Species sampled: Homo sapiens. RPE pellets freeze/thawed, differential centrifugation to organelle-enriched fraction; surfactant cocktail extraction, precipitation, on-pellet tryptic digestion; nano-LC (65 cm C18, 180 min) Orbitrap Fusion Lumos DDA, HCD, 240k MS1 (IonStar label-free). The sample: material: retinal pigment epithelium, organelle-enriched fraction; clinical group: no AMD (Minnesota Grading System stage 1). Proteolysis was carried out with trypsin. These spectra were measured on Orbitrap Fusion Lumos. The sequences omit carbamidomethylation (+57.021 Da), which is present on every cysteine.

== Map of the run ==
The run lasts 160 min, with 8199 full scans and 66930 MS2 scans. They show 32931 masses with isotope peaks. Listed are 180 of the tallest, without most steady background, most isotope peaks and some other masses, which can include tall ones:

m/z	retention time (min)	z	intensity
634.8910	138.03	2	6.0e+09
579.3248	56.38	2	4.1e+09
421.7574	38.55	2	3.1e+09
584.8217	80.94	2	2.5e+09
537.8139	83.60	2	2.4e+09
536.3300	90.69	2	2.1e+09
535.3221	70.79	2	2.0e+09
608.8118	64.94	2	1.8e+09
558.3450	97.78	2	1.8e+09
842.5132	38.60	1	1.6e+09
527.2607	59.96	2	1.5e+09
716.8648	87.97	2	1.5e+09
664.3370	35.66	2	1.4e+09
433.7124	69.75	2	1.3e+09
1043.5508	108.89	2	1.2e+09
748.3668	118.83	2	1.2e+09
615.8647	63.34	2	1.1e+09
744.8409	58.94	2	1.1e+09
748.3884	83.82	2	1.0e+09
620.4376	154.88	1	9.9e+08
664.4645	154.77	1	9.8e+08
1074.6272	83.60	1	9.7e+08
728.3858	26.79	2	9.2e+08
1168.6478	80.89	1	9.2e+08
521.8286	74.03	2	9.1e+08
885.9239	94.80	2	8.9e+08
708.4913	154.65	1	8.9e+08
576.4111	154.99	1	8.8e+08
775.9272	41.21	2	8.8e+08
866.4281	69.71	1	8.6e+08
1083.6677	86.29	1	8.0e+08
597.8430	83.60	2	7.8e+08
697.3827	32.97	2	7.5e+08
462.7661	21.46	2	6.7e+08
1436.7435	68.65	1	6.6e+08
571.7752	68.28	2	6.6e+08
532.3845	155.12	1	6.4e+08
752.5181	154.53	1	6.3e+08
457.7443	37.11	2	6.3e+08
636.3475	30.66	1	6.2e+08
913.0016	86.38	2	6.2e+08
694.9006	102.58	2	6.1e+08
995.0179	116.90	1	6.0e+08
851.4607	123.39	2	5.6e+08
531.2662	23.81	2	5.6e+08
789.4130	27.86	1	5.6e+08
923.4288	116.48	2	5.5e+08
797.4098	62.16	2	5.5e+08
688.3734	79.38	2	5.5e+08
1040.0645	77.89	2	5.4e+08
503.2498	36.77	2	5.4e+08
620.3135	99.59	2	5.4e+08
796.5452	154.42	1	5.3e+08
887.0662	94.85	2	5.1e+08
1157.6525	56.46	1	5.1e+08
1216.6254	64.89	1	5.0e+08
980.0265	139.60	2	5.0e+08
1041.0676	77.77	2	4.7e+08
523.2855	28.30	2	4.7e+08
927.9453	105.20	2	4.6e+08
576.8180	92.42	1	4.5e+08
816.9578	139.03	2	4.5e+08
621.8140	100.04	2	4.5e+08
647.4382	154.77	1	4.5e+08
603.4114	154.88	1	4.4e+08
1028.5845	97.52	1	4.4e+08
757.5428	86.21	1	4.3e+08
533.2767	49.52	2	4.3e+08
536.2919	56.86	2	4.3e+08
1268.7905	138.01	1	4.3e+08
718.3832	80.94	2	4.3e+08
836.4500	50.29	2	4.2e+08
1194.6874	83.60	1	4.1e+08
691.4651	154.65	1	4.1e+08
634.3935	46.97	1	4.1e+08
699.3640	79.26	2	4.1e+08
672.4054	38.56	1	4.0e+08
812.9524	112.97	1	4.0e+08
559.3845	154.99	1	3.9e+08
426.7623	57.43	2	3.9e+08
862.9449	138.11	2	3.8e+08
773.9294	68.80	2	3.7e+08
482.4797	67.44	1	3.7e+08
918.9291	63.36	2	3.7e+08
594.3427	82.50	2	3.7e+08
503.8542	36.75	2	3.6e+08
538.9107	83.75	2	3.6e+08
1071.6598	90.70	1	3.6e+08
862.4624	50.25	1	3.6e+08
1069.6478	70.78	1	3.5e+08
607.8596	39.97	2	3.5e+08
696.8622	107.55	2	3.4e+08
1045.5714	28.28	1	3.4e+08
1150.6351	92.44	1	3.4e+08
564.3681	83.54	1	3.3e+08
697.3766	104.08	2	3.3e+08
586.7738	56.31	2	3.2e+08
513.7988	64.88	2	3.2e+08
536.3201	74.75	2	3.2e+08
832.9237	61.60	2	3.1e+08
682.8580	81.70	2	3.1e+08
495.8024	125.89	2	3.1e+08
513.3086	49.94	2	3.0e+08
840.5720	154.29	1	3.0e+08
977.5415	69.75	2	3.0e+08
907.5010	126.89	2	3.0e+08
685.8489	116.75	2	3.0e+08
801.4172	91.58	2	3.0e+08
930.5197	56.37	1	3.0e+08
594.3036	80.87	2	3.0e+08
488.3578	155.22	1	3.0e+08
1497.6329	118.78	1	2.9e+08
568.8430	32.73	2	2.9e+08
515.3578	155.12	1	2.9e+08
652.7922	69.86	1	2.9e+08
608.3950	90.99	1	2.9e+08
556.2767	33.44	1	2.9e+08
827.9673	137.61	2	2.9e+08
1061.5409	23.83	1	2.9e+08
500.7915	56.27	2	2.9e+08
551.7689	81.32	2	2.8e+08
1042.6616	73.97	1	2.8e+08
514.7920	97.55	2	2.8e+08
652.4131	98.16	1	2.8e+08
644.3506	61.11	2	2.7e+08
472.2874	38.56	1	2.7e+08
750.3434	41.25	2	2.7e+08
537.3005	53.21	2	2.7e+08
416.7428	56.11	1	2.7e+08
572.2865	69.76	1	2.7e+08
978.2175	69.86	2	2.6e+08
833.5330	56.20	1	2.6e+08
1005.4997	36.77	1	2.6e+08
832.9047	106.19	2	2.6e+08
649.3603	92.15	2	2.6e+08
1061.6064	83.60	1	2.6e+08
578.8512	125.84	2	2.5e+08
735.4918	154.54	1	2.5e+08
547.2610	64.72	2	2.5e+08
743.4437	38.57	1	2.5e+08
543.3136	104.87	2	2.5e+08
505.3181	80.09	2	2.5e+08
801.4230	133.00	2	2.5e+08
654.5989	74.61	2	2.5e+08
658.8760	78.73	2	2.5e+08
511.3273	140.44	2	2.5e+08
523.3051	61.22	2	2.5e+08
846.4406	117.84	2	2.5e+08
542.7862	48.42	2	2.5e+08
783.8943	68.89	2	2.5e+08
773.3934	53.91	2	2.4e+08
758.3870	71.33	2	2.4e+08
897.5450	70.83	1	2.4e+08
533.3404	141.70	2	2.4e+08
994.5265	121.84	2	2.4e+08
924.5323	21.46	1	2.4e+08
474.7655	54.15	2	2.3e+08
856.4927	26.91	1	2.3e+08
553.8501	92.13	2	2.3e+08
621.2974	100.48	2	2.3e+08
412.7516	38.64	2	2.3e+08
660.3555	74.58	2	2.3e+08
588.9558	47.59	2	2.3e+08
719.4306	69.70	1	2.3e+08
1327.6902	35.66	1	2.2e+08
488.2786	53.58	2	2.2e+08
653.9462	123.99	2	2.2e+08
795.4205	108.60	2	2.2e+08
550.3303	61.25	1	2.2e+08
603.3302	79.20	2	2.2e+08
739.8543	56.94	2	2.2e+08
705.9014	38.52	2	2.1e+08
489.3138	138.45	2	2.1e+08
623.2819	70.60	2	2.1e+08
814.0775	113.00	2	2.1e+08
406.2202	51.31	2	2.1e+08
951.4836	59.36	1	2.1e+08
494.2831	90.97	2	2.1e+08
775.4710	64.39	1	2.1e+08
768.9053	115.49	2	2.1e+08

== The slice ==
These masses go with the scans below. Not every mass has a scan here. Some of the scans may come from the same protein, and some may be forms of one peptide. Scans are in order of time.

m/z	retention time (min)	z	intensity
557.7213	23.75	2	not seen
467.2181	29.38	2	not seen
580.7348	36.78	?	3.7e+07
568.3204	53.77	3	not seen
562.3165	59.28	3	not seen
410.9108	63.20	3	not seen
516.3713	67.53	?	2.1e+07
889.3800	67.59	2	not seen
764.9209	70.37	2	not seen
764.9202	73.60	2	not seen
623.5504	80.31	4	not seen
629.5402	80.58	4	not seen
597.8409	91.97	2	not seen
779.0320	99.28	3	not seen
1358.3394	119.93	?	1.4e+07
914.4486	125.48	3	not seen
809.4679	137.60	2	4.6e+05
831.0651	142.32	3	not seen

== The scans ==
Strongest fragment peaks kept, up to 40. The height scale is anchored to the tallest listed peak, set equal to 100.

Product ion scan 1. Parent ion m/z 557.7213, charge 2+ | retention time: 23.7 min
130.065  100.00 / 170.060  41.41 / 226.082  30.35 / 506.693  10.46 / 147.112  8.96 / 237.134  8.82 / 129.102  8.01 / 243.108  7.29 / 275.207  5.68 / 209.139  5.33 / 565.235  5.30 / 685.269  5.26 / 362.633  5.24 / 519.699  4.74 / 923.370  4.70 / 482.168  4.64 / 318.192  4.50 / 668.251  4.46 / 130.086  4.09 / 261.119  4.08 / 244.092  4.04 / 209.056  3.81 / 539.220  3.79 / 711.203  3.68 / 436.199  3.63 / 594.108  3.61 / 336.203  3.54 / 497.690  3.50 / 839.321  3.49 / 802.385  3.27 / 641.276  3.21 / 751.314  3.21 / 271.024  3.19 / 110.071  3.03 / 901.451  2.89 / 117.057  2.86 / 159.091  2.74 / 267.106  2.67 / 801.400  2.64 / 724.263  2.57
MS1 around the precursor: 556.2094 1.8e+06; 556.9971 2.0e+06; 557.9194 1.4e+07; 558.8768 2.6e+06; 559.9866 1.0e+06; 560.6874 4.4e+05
Assigned peaks:
mz,ion
129.102,y1-H2O
130.086,y1-NH3
147.112,y1
159.091,Imm-W
226.082,b2-H2O
244.092,b2
275.207,y2
594.108,b4-H2O
668.251,y5-NH3
685.269,y5
Candidate peptides:
#1 ENWEEVKK plus an iron(III) ion in place of three protons (+52.911 Da), site not determined | high, 90%
Protein: Retinoid isomerohydrolase (RPE65, Q16518)

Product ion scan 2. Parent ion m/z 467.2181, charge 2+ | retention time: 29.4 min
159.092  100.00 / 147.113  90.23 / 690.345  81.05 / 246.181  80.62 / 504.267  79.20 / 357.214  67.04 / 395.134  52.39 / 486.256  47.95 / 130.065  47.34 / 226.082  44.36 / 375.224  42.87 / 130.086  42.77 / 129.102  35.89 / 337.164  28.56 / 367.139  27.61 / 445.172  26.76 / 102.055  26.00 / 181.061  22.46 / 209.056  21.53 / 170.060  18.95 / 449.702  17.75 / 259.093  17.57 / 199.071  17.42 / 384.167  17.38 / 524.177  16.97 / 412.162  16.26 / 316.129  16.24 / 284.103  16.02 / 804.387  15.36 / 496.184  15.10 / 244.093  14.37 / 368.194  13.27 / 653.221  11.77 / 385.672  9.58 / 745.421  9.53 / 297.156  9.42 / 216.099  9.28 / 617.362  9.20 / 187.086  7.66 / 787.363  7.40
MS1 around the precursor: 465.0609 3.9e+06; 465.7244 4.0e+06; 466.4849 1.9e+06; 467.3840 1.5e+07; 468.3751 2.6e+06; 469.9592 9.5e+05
Compared with scan 1, this peptide measures about 181.01 Da lighter. Shared peaks include that scan's b2 and y1. Shifted by that mass: scan 1's y5 to 504.267 (y4 here).
Assigned peaks:
mz,ion
102.055,a1
129.102,y1-H2O
130.086,y1-NH3
147.113,y1
159.092,Imm-W
216.099,a2
226.082,b2-H2O
244.093,b2
246.181,y2
259.093,int EE
316.129,int WE
337.164,y5-NH3²⁺
357.214,y3-H2O
375.224,y3
412.162,b3-H2O
445.172,int WEE
486.256,y4-H2O
504.267,y4
690.345,y5
787.363,y6-NH3
804.387,y6
Candidate peptides:
#1 ENWEEVK | very high, 99%
Protein: Retinoid isomerohydrolase (RPE65, Q16518)

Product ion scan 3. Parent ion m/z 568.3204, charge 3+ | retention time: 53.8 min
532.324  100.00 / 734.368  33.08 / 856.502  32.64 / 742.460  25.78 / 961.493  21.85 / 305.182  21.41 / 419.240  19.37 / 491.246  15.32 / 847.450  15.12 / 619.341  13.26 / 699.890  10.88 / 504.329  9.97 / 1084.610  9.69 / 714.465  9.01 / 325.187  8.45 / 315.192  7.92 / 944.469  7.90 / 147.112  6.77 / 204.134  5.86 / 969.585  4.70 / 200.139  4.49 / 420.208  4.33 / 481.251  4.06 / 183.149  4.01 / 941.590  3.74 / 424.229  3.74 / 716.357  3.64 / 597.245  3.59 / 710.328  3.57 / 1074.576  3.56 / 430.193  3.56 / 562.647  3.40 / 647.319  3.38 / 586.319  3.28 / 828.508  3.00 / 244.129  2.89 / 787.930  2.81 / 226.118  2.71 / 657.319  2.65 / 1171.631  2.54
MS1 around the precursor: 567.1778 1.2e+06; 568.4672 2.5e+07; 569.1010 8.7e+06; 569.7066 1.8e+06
Assigned peaks:
mz,ion
147.112,y1
200.139,int KA
204.134,y2
244.129,int DK
305.182,y3
315.192,b5²⁺
325.187,int PLN
419.240,b3
420.208,y4
424.229,y8²⁺
430.193,int DKAD
481.251,y9²⁺
491.246,y5
504.329,a4
532.324,b4
562.647,precursor-NH3³⁺
586.319,y11²⁺
619.341,y6
699.890,b12²⁺
714.465,a6
716.357,y7-H2O
734.368,y7
742.460,b6
828.508,a7
847.450,y8
856.502,b7
941.590,a8
944.469,y9-NH3
961.493,y9
969.585,b8
1074.576,y10
1084.610,b9
1171.631,y11
Candidate peptides:
#1 RYVLPLNIDKADTGK | very high, 99%
Protein: Retinoid isomerohydrolase (RPE65, Q16518)

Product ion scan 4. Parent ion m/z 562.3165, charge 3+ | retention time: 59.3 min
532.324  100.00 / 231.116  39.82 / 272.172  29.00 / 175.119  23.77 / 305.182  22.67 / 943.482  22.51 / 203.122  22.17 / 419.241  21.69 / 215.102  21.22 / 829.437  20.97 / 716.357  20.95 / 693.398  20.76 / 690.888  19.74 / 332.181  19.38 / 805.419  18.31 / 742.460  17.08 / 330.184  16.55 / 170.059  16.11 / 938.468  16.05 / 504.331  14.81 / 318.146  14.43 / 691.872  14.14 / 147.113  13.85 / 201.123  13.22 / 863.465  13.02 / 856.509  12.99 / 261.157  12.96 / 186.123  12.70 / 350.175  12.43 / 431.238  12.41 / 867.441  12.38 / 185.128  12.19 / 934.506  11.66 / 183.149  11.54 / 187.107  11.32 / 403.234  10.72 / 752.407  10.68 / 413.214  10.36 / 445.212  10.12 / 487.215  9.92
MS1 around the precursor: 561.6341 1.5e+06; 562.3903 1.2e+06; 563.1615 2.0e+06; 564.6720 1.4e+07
Assigned peaks:
mz,ion
147.113,y1
186.123,y2-H2O
187.107,y2-NH3
305.182,y3
419.241,b3
504.331,a4
532.324,b4
690.888,b12²⁺
716.357,y7
742.460,b6
829.437,y8
856.509,b7
943.482,y9
Candidate peptides:
#1 RYVLPLNIDKAD[-18.0106]TGK | low, 45%
#2 RYVLPLNID[-18.0106]KADTGK | low, 40%
These differ only in where the modification sits.
Protein: Retinoid isomerohydrolase (RPE65, Q16518)

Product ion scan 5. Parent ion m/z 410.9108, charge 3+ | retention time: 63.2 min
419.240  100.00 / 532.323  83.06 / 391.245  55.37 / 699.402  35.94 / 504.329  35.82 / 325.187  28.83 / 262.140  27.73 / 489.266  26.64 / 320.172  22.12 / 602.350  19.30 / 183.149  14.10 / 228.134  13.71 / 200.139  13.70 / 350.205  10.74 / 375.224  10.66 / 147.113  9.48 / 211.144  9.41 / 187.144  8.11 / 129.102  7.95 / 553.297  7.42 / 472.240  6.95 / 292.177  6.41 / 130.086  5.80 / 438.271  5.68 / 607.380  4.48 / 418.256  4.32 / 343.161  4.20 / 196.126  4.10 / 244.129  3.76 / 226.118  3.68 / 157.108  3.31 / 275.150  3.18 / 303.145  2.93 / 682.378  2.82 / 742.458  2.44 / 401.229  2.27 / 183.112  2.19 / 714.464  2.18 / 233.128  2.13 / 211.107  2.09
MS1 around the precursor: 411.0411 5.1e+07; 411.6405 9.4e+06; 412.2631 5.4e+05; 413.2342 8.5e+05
Against scan 3, the neutral mass is about 472.23 Da lighter. Recurring here: scan 3's b3, b4, b6 and y1. Moved by the same mass: that scan's y7 to 262.140 (y2 here), y8 to 375.224 (y3 here), y9 to 489.266 (y4 here), y10 to 602.350 (y5 here), y11 to 699.402 (y6 here).
Assigned peaks:
mz,ion
129.102,y1-H2O
130.086,y1-NH3
147.113,y1
183.149,int LP-CO
200.139,int LN-CO
211.144,int LP
228.134,int LN
244.129,y2-H2O
262.140,y2
292.177,a2
303.145,b2-NH3
320.172,b2
325.187,int PLN
343.161,int NID
350.205,y6²⁺
375.224,y3
391.245,a3
401.229,b3-H2O
419.240,b3
438.271,int LPLN
472.240,y4-NH3
489.266,y4
504.329,a4
532.323,b4
553.297,int PLNID
602.350,y5
682.378,y6-NH3
699.402,y6
714.464,a6
742.458,b6
Candidate peptides:
#1 RYVLPLNIDK | very high, 99%
Protein: Retinoid isomerohydrolase (RPE65, Q16518)

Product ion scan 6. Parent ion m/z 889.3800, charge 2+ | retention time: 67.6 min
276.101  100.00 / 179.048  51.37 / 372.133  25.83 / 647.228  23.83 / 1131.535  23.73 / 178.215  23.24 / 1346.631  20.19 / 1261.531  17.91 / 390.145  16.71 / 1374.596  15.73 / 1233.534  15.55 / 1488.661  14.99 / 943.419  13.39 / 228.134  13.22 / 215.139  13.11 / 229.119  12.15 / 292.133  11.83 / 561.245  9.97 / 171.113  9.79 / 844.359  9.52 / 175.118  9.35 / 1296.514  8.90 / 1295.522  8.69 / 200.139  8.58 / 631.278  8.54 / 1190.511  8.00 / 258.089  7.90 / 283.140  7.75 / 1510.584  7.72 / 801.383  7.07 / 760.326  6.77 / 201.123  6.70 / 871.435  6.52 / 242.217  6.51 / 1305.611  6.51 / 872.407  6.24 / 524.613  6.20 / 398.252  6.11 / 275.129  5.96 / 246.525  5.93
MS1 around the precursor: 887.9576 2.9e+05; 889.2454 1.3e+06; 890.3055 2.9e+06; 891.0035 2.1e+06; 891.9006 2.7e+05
Assigned peaks:
mz,ion
171.113,b2
179.048,y1
258.089,y2-H2O
276.101,y2
372.133,y3-H2O
390.145,y3
647.228,y5
1131.535,b10
Candidate peptides:
#1 GLLDSEDCKLPCNPC | high, 90%

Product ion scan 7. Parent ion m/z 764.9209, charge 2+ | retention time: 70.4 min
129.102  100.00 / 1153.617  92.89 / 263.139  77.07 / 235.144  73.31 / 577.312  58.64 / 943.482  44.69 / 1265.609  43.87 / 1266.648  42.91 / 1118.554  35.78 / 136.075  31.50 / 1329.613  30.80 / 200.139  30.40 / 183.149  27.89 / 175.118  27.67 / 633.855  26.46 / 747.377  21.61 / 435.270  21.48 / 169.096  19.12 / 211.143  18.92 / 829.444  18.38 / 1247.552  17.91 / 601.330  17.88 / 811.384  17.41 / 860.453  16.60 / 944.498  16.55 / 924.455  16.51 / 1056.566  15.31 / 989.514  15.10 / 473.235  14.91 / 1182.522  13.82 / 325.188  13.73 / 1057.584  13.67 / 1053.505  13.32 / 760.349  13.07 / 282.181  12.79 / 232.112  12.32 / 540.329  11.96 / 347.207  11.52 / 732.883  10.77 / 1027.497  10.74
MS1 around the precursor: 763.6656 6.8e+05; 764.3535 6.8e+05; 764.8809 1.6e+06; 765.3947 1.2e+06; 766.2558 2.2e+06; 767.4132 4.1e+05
Assigned peaks:
mz,ion
129.102,y1-H2O
136.075,Imm-Y
183.149,int LP-CO
200.139,int KA
211.143,int LP
235.144,a2
263.139,b2
325.188,int PLN
473.235,y5
577.312,y11²⁺
601.330,y6
633.855,y12²⁺
829.444,y8
943.482,y9
1056.566,y10
1153.617,y11
Candidate peptides:
#1 YVLPLNIDKAD[-18.0106]TGK | low, 55%
#2 YVLPLNIDKADT[-18.0106]GK | very low, 25%
These differ only in where the modification sits.
Protein: Retinoid isomerohydrolase (RPE65, Q16518)

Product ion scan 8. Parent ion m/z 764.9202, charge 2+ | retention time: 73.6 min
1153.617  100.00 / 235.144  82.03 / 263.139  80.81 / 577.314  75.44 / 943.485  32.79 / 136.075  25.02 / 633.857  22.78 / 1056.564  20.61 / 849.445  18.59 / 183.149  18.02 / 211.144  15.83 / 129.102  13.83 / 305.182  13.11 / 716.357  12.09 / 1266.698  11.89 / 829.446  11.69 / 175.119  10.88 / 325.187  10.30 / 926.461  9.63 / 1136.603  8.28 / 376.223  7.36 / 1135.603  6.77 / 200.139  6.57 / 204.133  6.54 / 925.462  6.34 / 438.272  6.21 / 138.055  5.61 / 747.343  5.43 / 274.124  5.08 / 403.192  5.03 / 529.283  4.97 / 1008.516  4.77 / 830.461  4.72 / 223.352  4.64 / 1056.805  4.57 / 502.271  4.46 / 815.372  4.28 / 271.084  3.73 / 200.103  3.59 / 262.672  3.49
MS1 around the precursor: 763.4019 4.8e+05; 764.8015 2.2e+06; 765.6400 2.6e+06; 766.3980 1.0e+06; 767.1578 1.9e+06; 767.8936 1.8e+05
Assigned peaks:
mz,ion
129.102,y1-H2O
136.075,Imm-Y
183.149,int LP-CO
200.139,int KA
204.133,y2
211.144,int LP
235.144,a2
263.139,b2
305.182,y3
325.187,int PLN
376.223,b3
438.272,int LPLN
577.314,y11²⁺
633.857,y12²⁺
716.357,y7
829.446,y8
926.461,y9-NH3
943.485,y9
1056.564,y10
1135.603,y11-H2O
1136.603,y11-NH3
1153.617,y11
1266.698,y12
Candidate peptides:
#1 YVLPLNID[-18.0106]KADTGK | low, 45%
#2 YVLPLNIDKAD[-18.0106]TGK | low, 40%
These differ only in where the modification sits.
Protein: Retinoid isomerohydrolase (RPE65, Q16518)

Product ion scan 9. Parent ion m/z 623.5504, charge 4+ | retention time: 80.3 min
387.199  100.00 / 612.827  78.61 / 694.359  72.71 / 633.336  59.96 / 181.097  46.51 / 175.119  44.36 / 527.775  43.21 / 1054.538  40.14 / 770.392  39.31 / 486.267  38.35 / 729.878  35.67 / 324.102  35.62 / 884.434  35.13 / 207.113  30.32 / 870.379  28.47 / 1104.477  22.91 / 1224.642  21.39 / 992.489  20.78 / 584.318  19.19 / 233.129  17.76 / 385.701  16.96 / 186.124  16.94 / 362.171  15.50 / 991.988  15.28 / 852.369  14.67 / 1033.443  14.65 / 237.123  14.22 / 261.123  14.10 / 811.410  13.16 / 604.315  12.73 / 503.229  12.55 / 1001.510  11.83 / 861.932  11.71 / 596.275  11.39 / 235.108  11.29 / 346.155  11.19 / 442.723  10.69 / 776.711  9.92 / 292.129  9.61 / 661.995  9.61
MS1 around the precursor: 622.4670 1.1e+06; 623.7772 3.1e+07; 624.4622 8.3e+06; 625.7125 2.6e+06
Assigned peaks:
mz,ion
175.119,y1
186.124,int GK
207.113,int YA-CO
233.129,int PY-CO
235.108,int YA
261.123,int PY
292.129,int AYG
324.102,b2
346.155,int CGK
362.171,int PYT
385.701,y6²⁺
387.199,y3
442.723,y7²⁺
486.267,y4
527.775,y9²⁺
584.318,y10²⁺
596.275,int PYTYA
604.315,y11-NH3²⁺
612.827,y11²⁺
633.336,y5
694.359,y12²⁺
729.878,y13²⁺
770.392,y6
776.711,y20³⁺
811.410,y14²⁺
852.369,b7-H2O
861.932,y15²⁺
870.379,b7
884.434,y7
991.988,y17²⁺
992.489,y17²⁺ isotope
1033.443,b8
1054.538,y9
1104.477,b9
1224.642,y11
Candidate peptides:
#1 YCGKPYTYAYGLGLNHFVPDR | very high, 99%
Protein: Retinoid isomerohydrolase (RPE65, Q16518)

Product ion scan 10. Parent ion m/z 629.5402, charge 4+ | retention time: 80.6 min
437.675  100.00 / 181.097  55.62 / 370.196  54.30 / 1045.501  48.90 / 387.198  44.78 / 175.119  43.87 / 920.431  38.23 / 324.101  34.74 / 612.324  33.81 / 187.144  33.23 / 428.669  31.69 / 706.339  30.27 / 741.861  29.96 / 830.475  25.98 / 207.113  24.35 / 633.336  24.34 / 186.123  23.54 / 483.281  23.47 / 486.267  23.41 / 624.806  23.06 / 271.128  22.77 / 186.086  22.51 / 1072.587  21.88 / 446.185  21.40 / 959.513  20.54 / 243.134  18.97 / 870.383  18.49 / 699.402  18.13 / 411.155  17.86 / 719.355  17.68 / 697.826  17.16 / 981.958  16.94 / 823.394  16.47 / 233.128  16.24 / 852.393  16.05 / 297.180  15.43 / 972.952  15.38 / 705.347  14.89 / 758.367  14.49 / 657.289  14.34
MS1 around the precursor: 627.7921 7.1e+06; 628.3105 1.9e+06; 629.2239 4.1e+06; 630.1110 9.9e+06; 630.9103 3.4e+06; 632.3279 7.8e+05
Assigned peaks:
mz,ion
175.119,y1
324.101,b2
411.155,y3
446.185,y7-NH3²⁺
624.806,y11²⁺
657.289,y5
697.826,y12-NH3²⁺
706.339,y12²⁺
741.861,y13²⁺
823.394,y14²⁺
852.393,b15-H2O²⁺
870.383,b7
Candidate peptides:
#1 YCGKPYTYAYGLGLNHFVPDR with an aluminium ion in place of three protons (+23.958 Da); the site is not settled | low, 40%
Protein: Retinoid isomerohydrolase (RPE65, Q16518), if the peptide is right

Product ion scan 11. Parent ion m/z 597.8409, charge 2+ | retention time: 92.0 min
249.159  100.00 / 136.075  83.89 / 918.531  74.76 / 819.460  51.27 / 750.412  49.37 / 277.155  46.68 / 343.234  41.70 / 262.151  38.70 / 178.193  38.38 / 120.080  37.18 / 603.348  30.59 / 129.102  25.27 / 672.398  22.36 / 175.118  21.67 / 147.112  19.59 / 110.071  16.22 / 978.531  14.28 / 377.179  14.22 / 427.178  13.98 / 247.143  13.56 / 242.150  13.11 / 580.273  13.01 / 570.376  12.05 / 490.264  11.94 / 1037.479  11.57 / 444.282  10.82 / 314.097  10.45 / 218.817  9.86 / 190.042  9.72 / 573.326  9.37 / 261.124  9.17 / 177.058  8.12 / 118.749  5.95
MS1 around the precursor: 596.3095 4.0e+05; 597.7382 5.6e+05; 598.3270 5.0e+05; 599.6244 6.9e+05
Assigned peaks:
mz,ion
120.080,Imm-F
129.102,y1-H2O
136.075,Imm-Y
147.112,y1
247.143,int VF
249.159,a2
277.155,b2
343.234,y3
444.282,y4
573.326,y5
672.398,y6
819.460,y7
918.531,y8
Candidate peptides:
#1 YIVFVETPVK | very high, 99%
Protein: Retinoid isomerohydrolase (RPE65, Q16518)

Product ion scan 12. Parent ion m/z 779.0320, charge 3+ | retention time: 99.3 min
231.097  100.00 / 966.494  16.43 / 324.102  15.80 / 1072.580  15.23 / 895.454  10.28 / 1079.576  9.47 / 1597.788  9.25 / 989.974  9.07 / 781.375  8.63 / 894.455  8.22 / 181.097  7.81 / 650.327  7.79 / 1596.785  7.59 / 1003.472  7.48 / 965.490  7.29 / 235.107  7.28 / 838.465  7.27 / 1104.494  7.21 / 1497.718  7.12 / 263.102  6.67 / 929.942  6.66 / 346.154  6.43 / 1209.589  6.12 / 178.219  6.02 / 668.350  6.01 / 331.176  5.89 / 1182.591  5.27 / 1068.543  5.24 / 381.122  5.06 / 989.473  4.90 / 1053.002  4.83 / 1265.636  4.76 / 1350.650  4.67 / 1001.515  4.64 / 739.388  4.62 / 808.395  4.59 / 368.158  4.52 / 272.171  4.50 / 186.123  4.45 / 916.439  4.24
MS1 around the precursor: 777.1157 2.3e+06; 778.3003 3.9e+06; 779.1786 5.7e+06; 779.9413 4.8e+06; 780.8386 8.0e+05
Relative to scan 9, this peptide measures about 156.10 Da lighter. The peaks in common include scan 9's b2 and b9. Moved by the same mass: that scan's y3 to 231.097 (y2 here), y11 to 1068.543 (y10 here).
Assigned peaks:
mz,ion
186.123,int GK
231.097,y2
235.107,int YA
324.102,b2
346.154,int CGK
381.122,b3
929.942,b16²⁺
1003.472,b17²⁺
1053.002,b18²⁺
1068.543,y10
1104.494,b9
Candidate peptides:
#1 YCGKPYTYAYGLGLNHFVPD | high, 90%
Protein: Retinoid isomerohydrolase (RPE65, Q16518)

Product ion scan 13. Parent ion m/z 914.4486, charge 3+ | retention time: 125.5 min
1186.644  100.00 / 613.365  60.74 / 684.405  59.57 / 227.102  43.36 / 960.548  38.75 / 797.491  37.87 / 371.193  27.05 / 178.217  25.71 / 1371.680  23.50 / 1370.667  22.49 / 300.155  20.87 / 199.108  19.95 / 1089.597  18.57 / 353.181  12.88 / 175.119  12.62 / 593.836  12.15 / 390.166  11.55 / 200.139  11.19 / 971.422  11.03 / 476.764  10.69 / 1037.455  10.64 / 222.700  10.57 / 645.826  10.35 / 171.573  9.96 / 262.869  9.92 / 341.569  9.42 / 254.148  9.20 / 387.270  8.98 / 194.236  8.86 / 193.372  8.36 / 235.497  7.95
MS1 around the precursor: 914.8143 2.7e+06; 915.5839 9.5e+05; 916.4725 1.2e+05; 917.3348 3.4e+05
Assigned peaks:
mz,ion
175.119,y1
199.108,int TP
227.102,int PE
300.155,b3
353.181,b4-H2O
371.193,b4
387.270,y3
390.166,int PEY
593.836,y10²⁺
613.365,y5
684.405,y6
797.491,y7
960.548,y8
1089.597,y9
1186.644,y10
Candidate peptides:
#1 EGIAISDTTTTFCGTPEYLAPEVIR | high, 90%
Protein: Serine/threonine-protein kinase Sgk3 (SGK3, Q96BR1)

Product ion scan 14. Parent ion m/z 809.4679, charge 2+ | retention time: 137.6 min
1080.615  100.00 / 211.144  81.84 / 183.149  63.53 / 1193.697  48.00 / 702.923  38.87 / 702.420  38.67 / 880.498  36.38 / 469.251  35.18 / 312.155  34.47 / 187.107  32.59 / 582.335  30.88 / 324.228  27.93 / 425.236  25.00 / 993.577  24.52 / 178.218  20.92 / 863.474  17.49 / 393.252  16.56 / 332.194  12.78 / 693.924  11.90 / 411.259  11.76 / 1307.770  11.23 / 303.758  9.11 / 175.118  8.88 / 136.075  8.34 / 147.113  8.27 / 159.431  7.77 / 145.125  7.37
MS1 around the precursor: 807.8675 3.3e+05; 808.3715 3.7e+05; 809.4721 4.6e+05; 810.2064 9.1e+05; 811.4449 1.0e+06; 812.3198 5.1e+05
Assigned peaks:
mz,ion
147.113,y1
183.149,int PL-CO
187.107,a2
211.144,int PL
312.155,b3
324.228,int PLI
332.194,y3
411.259,int PLIS
425.236,b4
469.251,y4
582.335,y5
702.420,y13²⁺
702.923,y13²⁺ isotope
863.474,y8-NH3
880.498,y8
993.577,y9
1080.615,y10
1193.697,y11
Candidate peptides:
#1 DVPLISLANILHNAK | very high, 99%
Protein: Tetratricopeptide repeat protein 17 (TTC17, Q96AE7)

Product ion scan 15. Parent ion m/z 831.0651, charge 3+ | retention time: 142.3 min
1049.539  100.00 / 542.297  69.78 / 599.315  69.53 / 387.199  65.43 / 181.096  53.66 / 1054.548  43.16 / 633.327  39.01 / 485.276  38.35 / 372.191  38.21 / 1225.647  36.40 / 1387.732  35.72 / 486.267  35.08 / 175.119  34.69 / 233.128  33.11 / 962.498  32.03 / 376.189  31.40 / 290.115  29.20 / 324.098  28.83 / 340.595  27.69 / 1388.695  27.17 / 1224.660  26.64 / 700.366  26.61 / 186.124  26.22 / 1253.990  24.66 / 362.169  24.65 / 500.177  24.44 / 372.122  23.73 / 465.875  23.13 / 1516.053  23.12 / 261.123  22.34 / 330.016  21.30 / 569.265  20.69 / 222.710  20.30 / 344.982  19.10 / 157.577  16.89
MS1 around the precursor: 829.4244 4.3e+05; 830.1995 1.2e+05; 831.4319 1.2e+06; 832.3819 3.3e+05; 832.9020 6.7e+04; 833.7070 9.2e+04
The same neutral mass as scan 9, at another charge, but 62 min later. Shared peaks include that scan's b2, y1, y3, y4, y5, y9 and y11.
Assigned peaks:
mz,ion
175.119,y1
324.098,b2
362.169,int PYT
387.199,y3
486.267,y4
633.327,y5
1054.548,y9
1224.660,y11
1387.732,y12
Candidate peptides:
#1 YCGKPYTYAYGLGLNHFVPDR | high, 90%
Protein: Retinoid isomerohydrolase (RPE65, Q16518)

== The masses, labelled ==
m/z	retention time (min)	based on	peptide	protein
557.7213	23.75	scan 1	ENWEEVKK with an iron(III) ion in place of three protons (+52.911 Da) (unlocalised)	RPE65
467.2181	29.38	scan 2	ENWEEVK	RPE65
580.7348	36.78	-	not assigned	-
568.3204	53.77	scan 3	RYVLPLNIDKADTGK	RPE65
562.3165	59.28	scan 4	RYVLPLNIDKAD[-18.0106]TGK (site uncertain)	RPE65
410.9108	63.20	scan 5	RYVLPLNIDK	RPE65
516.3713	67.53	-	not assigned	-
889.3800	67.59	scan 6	GLLDSEDCKLPCNPC	-
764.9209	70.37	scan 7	YVLPLNIDKAD[-18.0106]TGK (site uncertain)	RPE65
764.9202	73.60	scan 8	YVLPLNID[-18.0106]KADTGK (site uncertain)	RPE65
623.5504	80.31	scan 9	YCGKPYTYAYGLGLNHFVPDR	RPE65
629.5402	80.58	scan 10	YCGKPYTYAYGLGLNHFVPDR and an aluminium ion in place of three protons (+23.958 Da), position not fixed by the fragments (only a guess)	RPE65, if the peptide is right
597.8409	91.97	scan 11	YIVFVETPVK	RPE65
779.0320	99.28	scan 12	YCGKPYTYAYGLGLNHFVPD	RPE65
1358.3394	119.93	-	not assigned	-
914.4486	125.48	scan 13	EGIAISDTTTTFCGTPEYLAPEVIR	SGK3
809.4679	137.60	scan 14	DVPLISLANILHNAK	TTC17
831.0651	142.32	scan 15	YCGKPYTYAYGLGLNHFVPDR	RPE65

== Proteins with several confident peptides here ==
- Scans 1, 2, 3, 4, 5, 7, 8, 9, 11, 12 and 15: 8 peptides of Retinoid isomerohydrolase (RPE65, Q16518). These scans cover residues 249-258, 348-355, 367-381 and 426-446 of its 533 residues. Scan 10 may belong here too.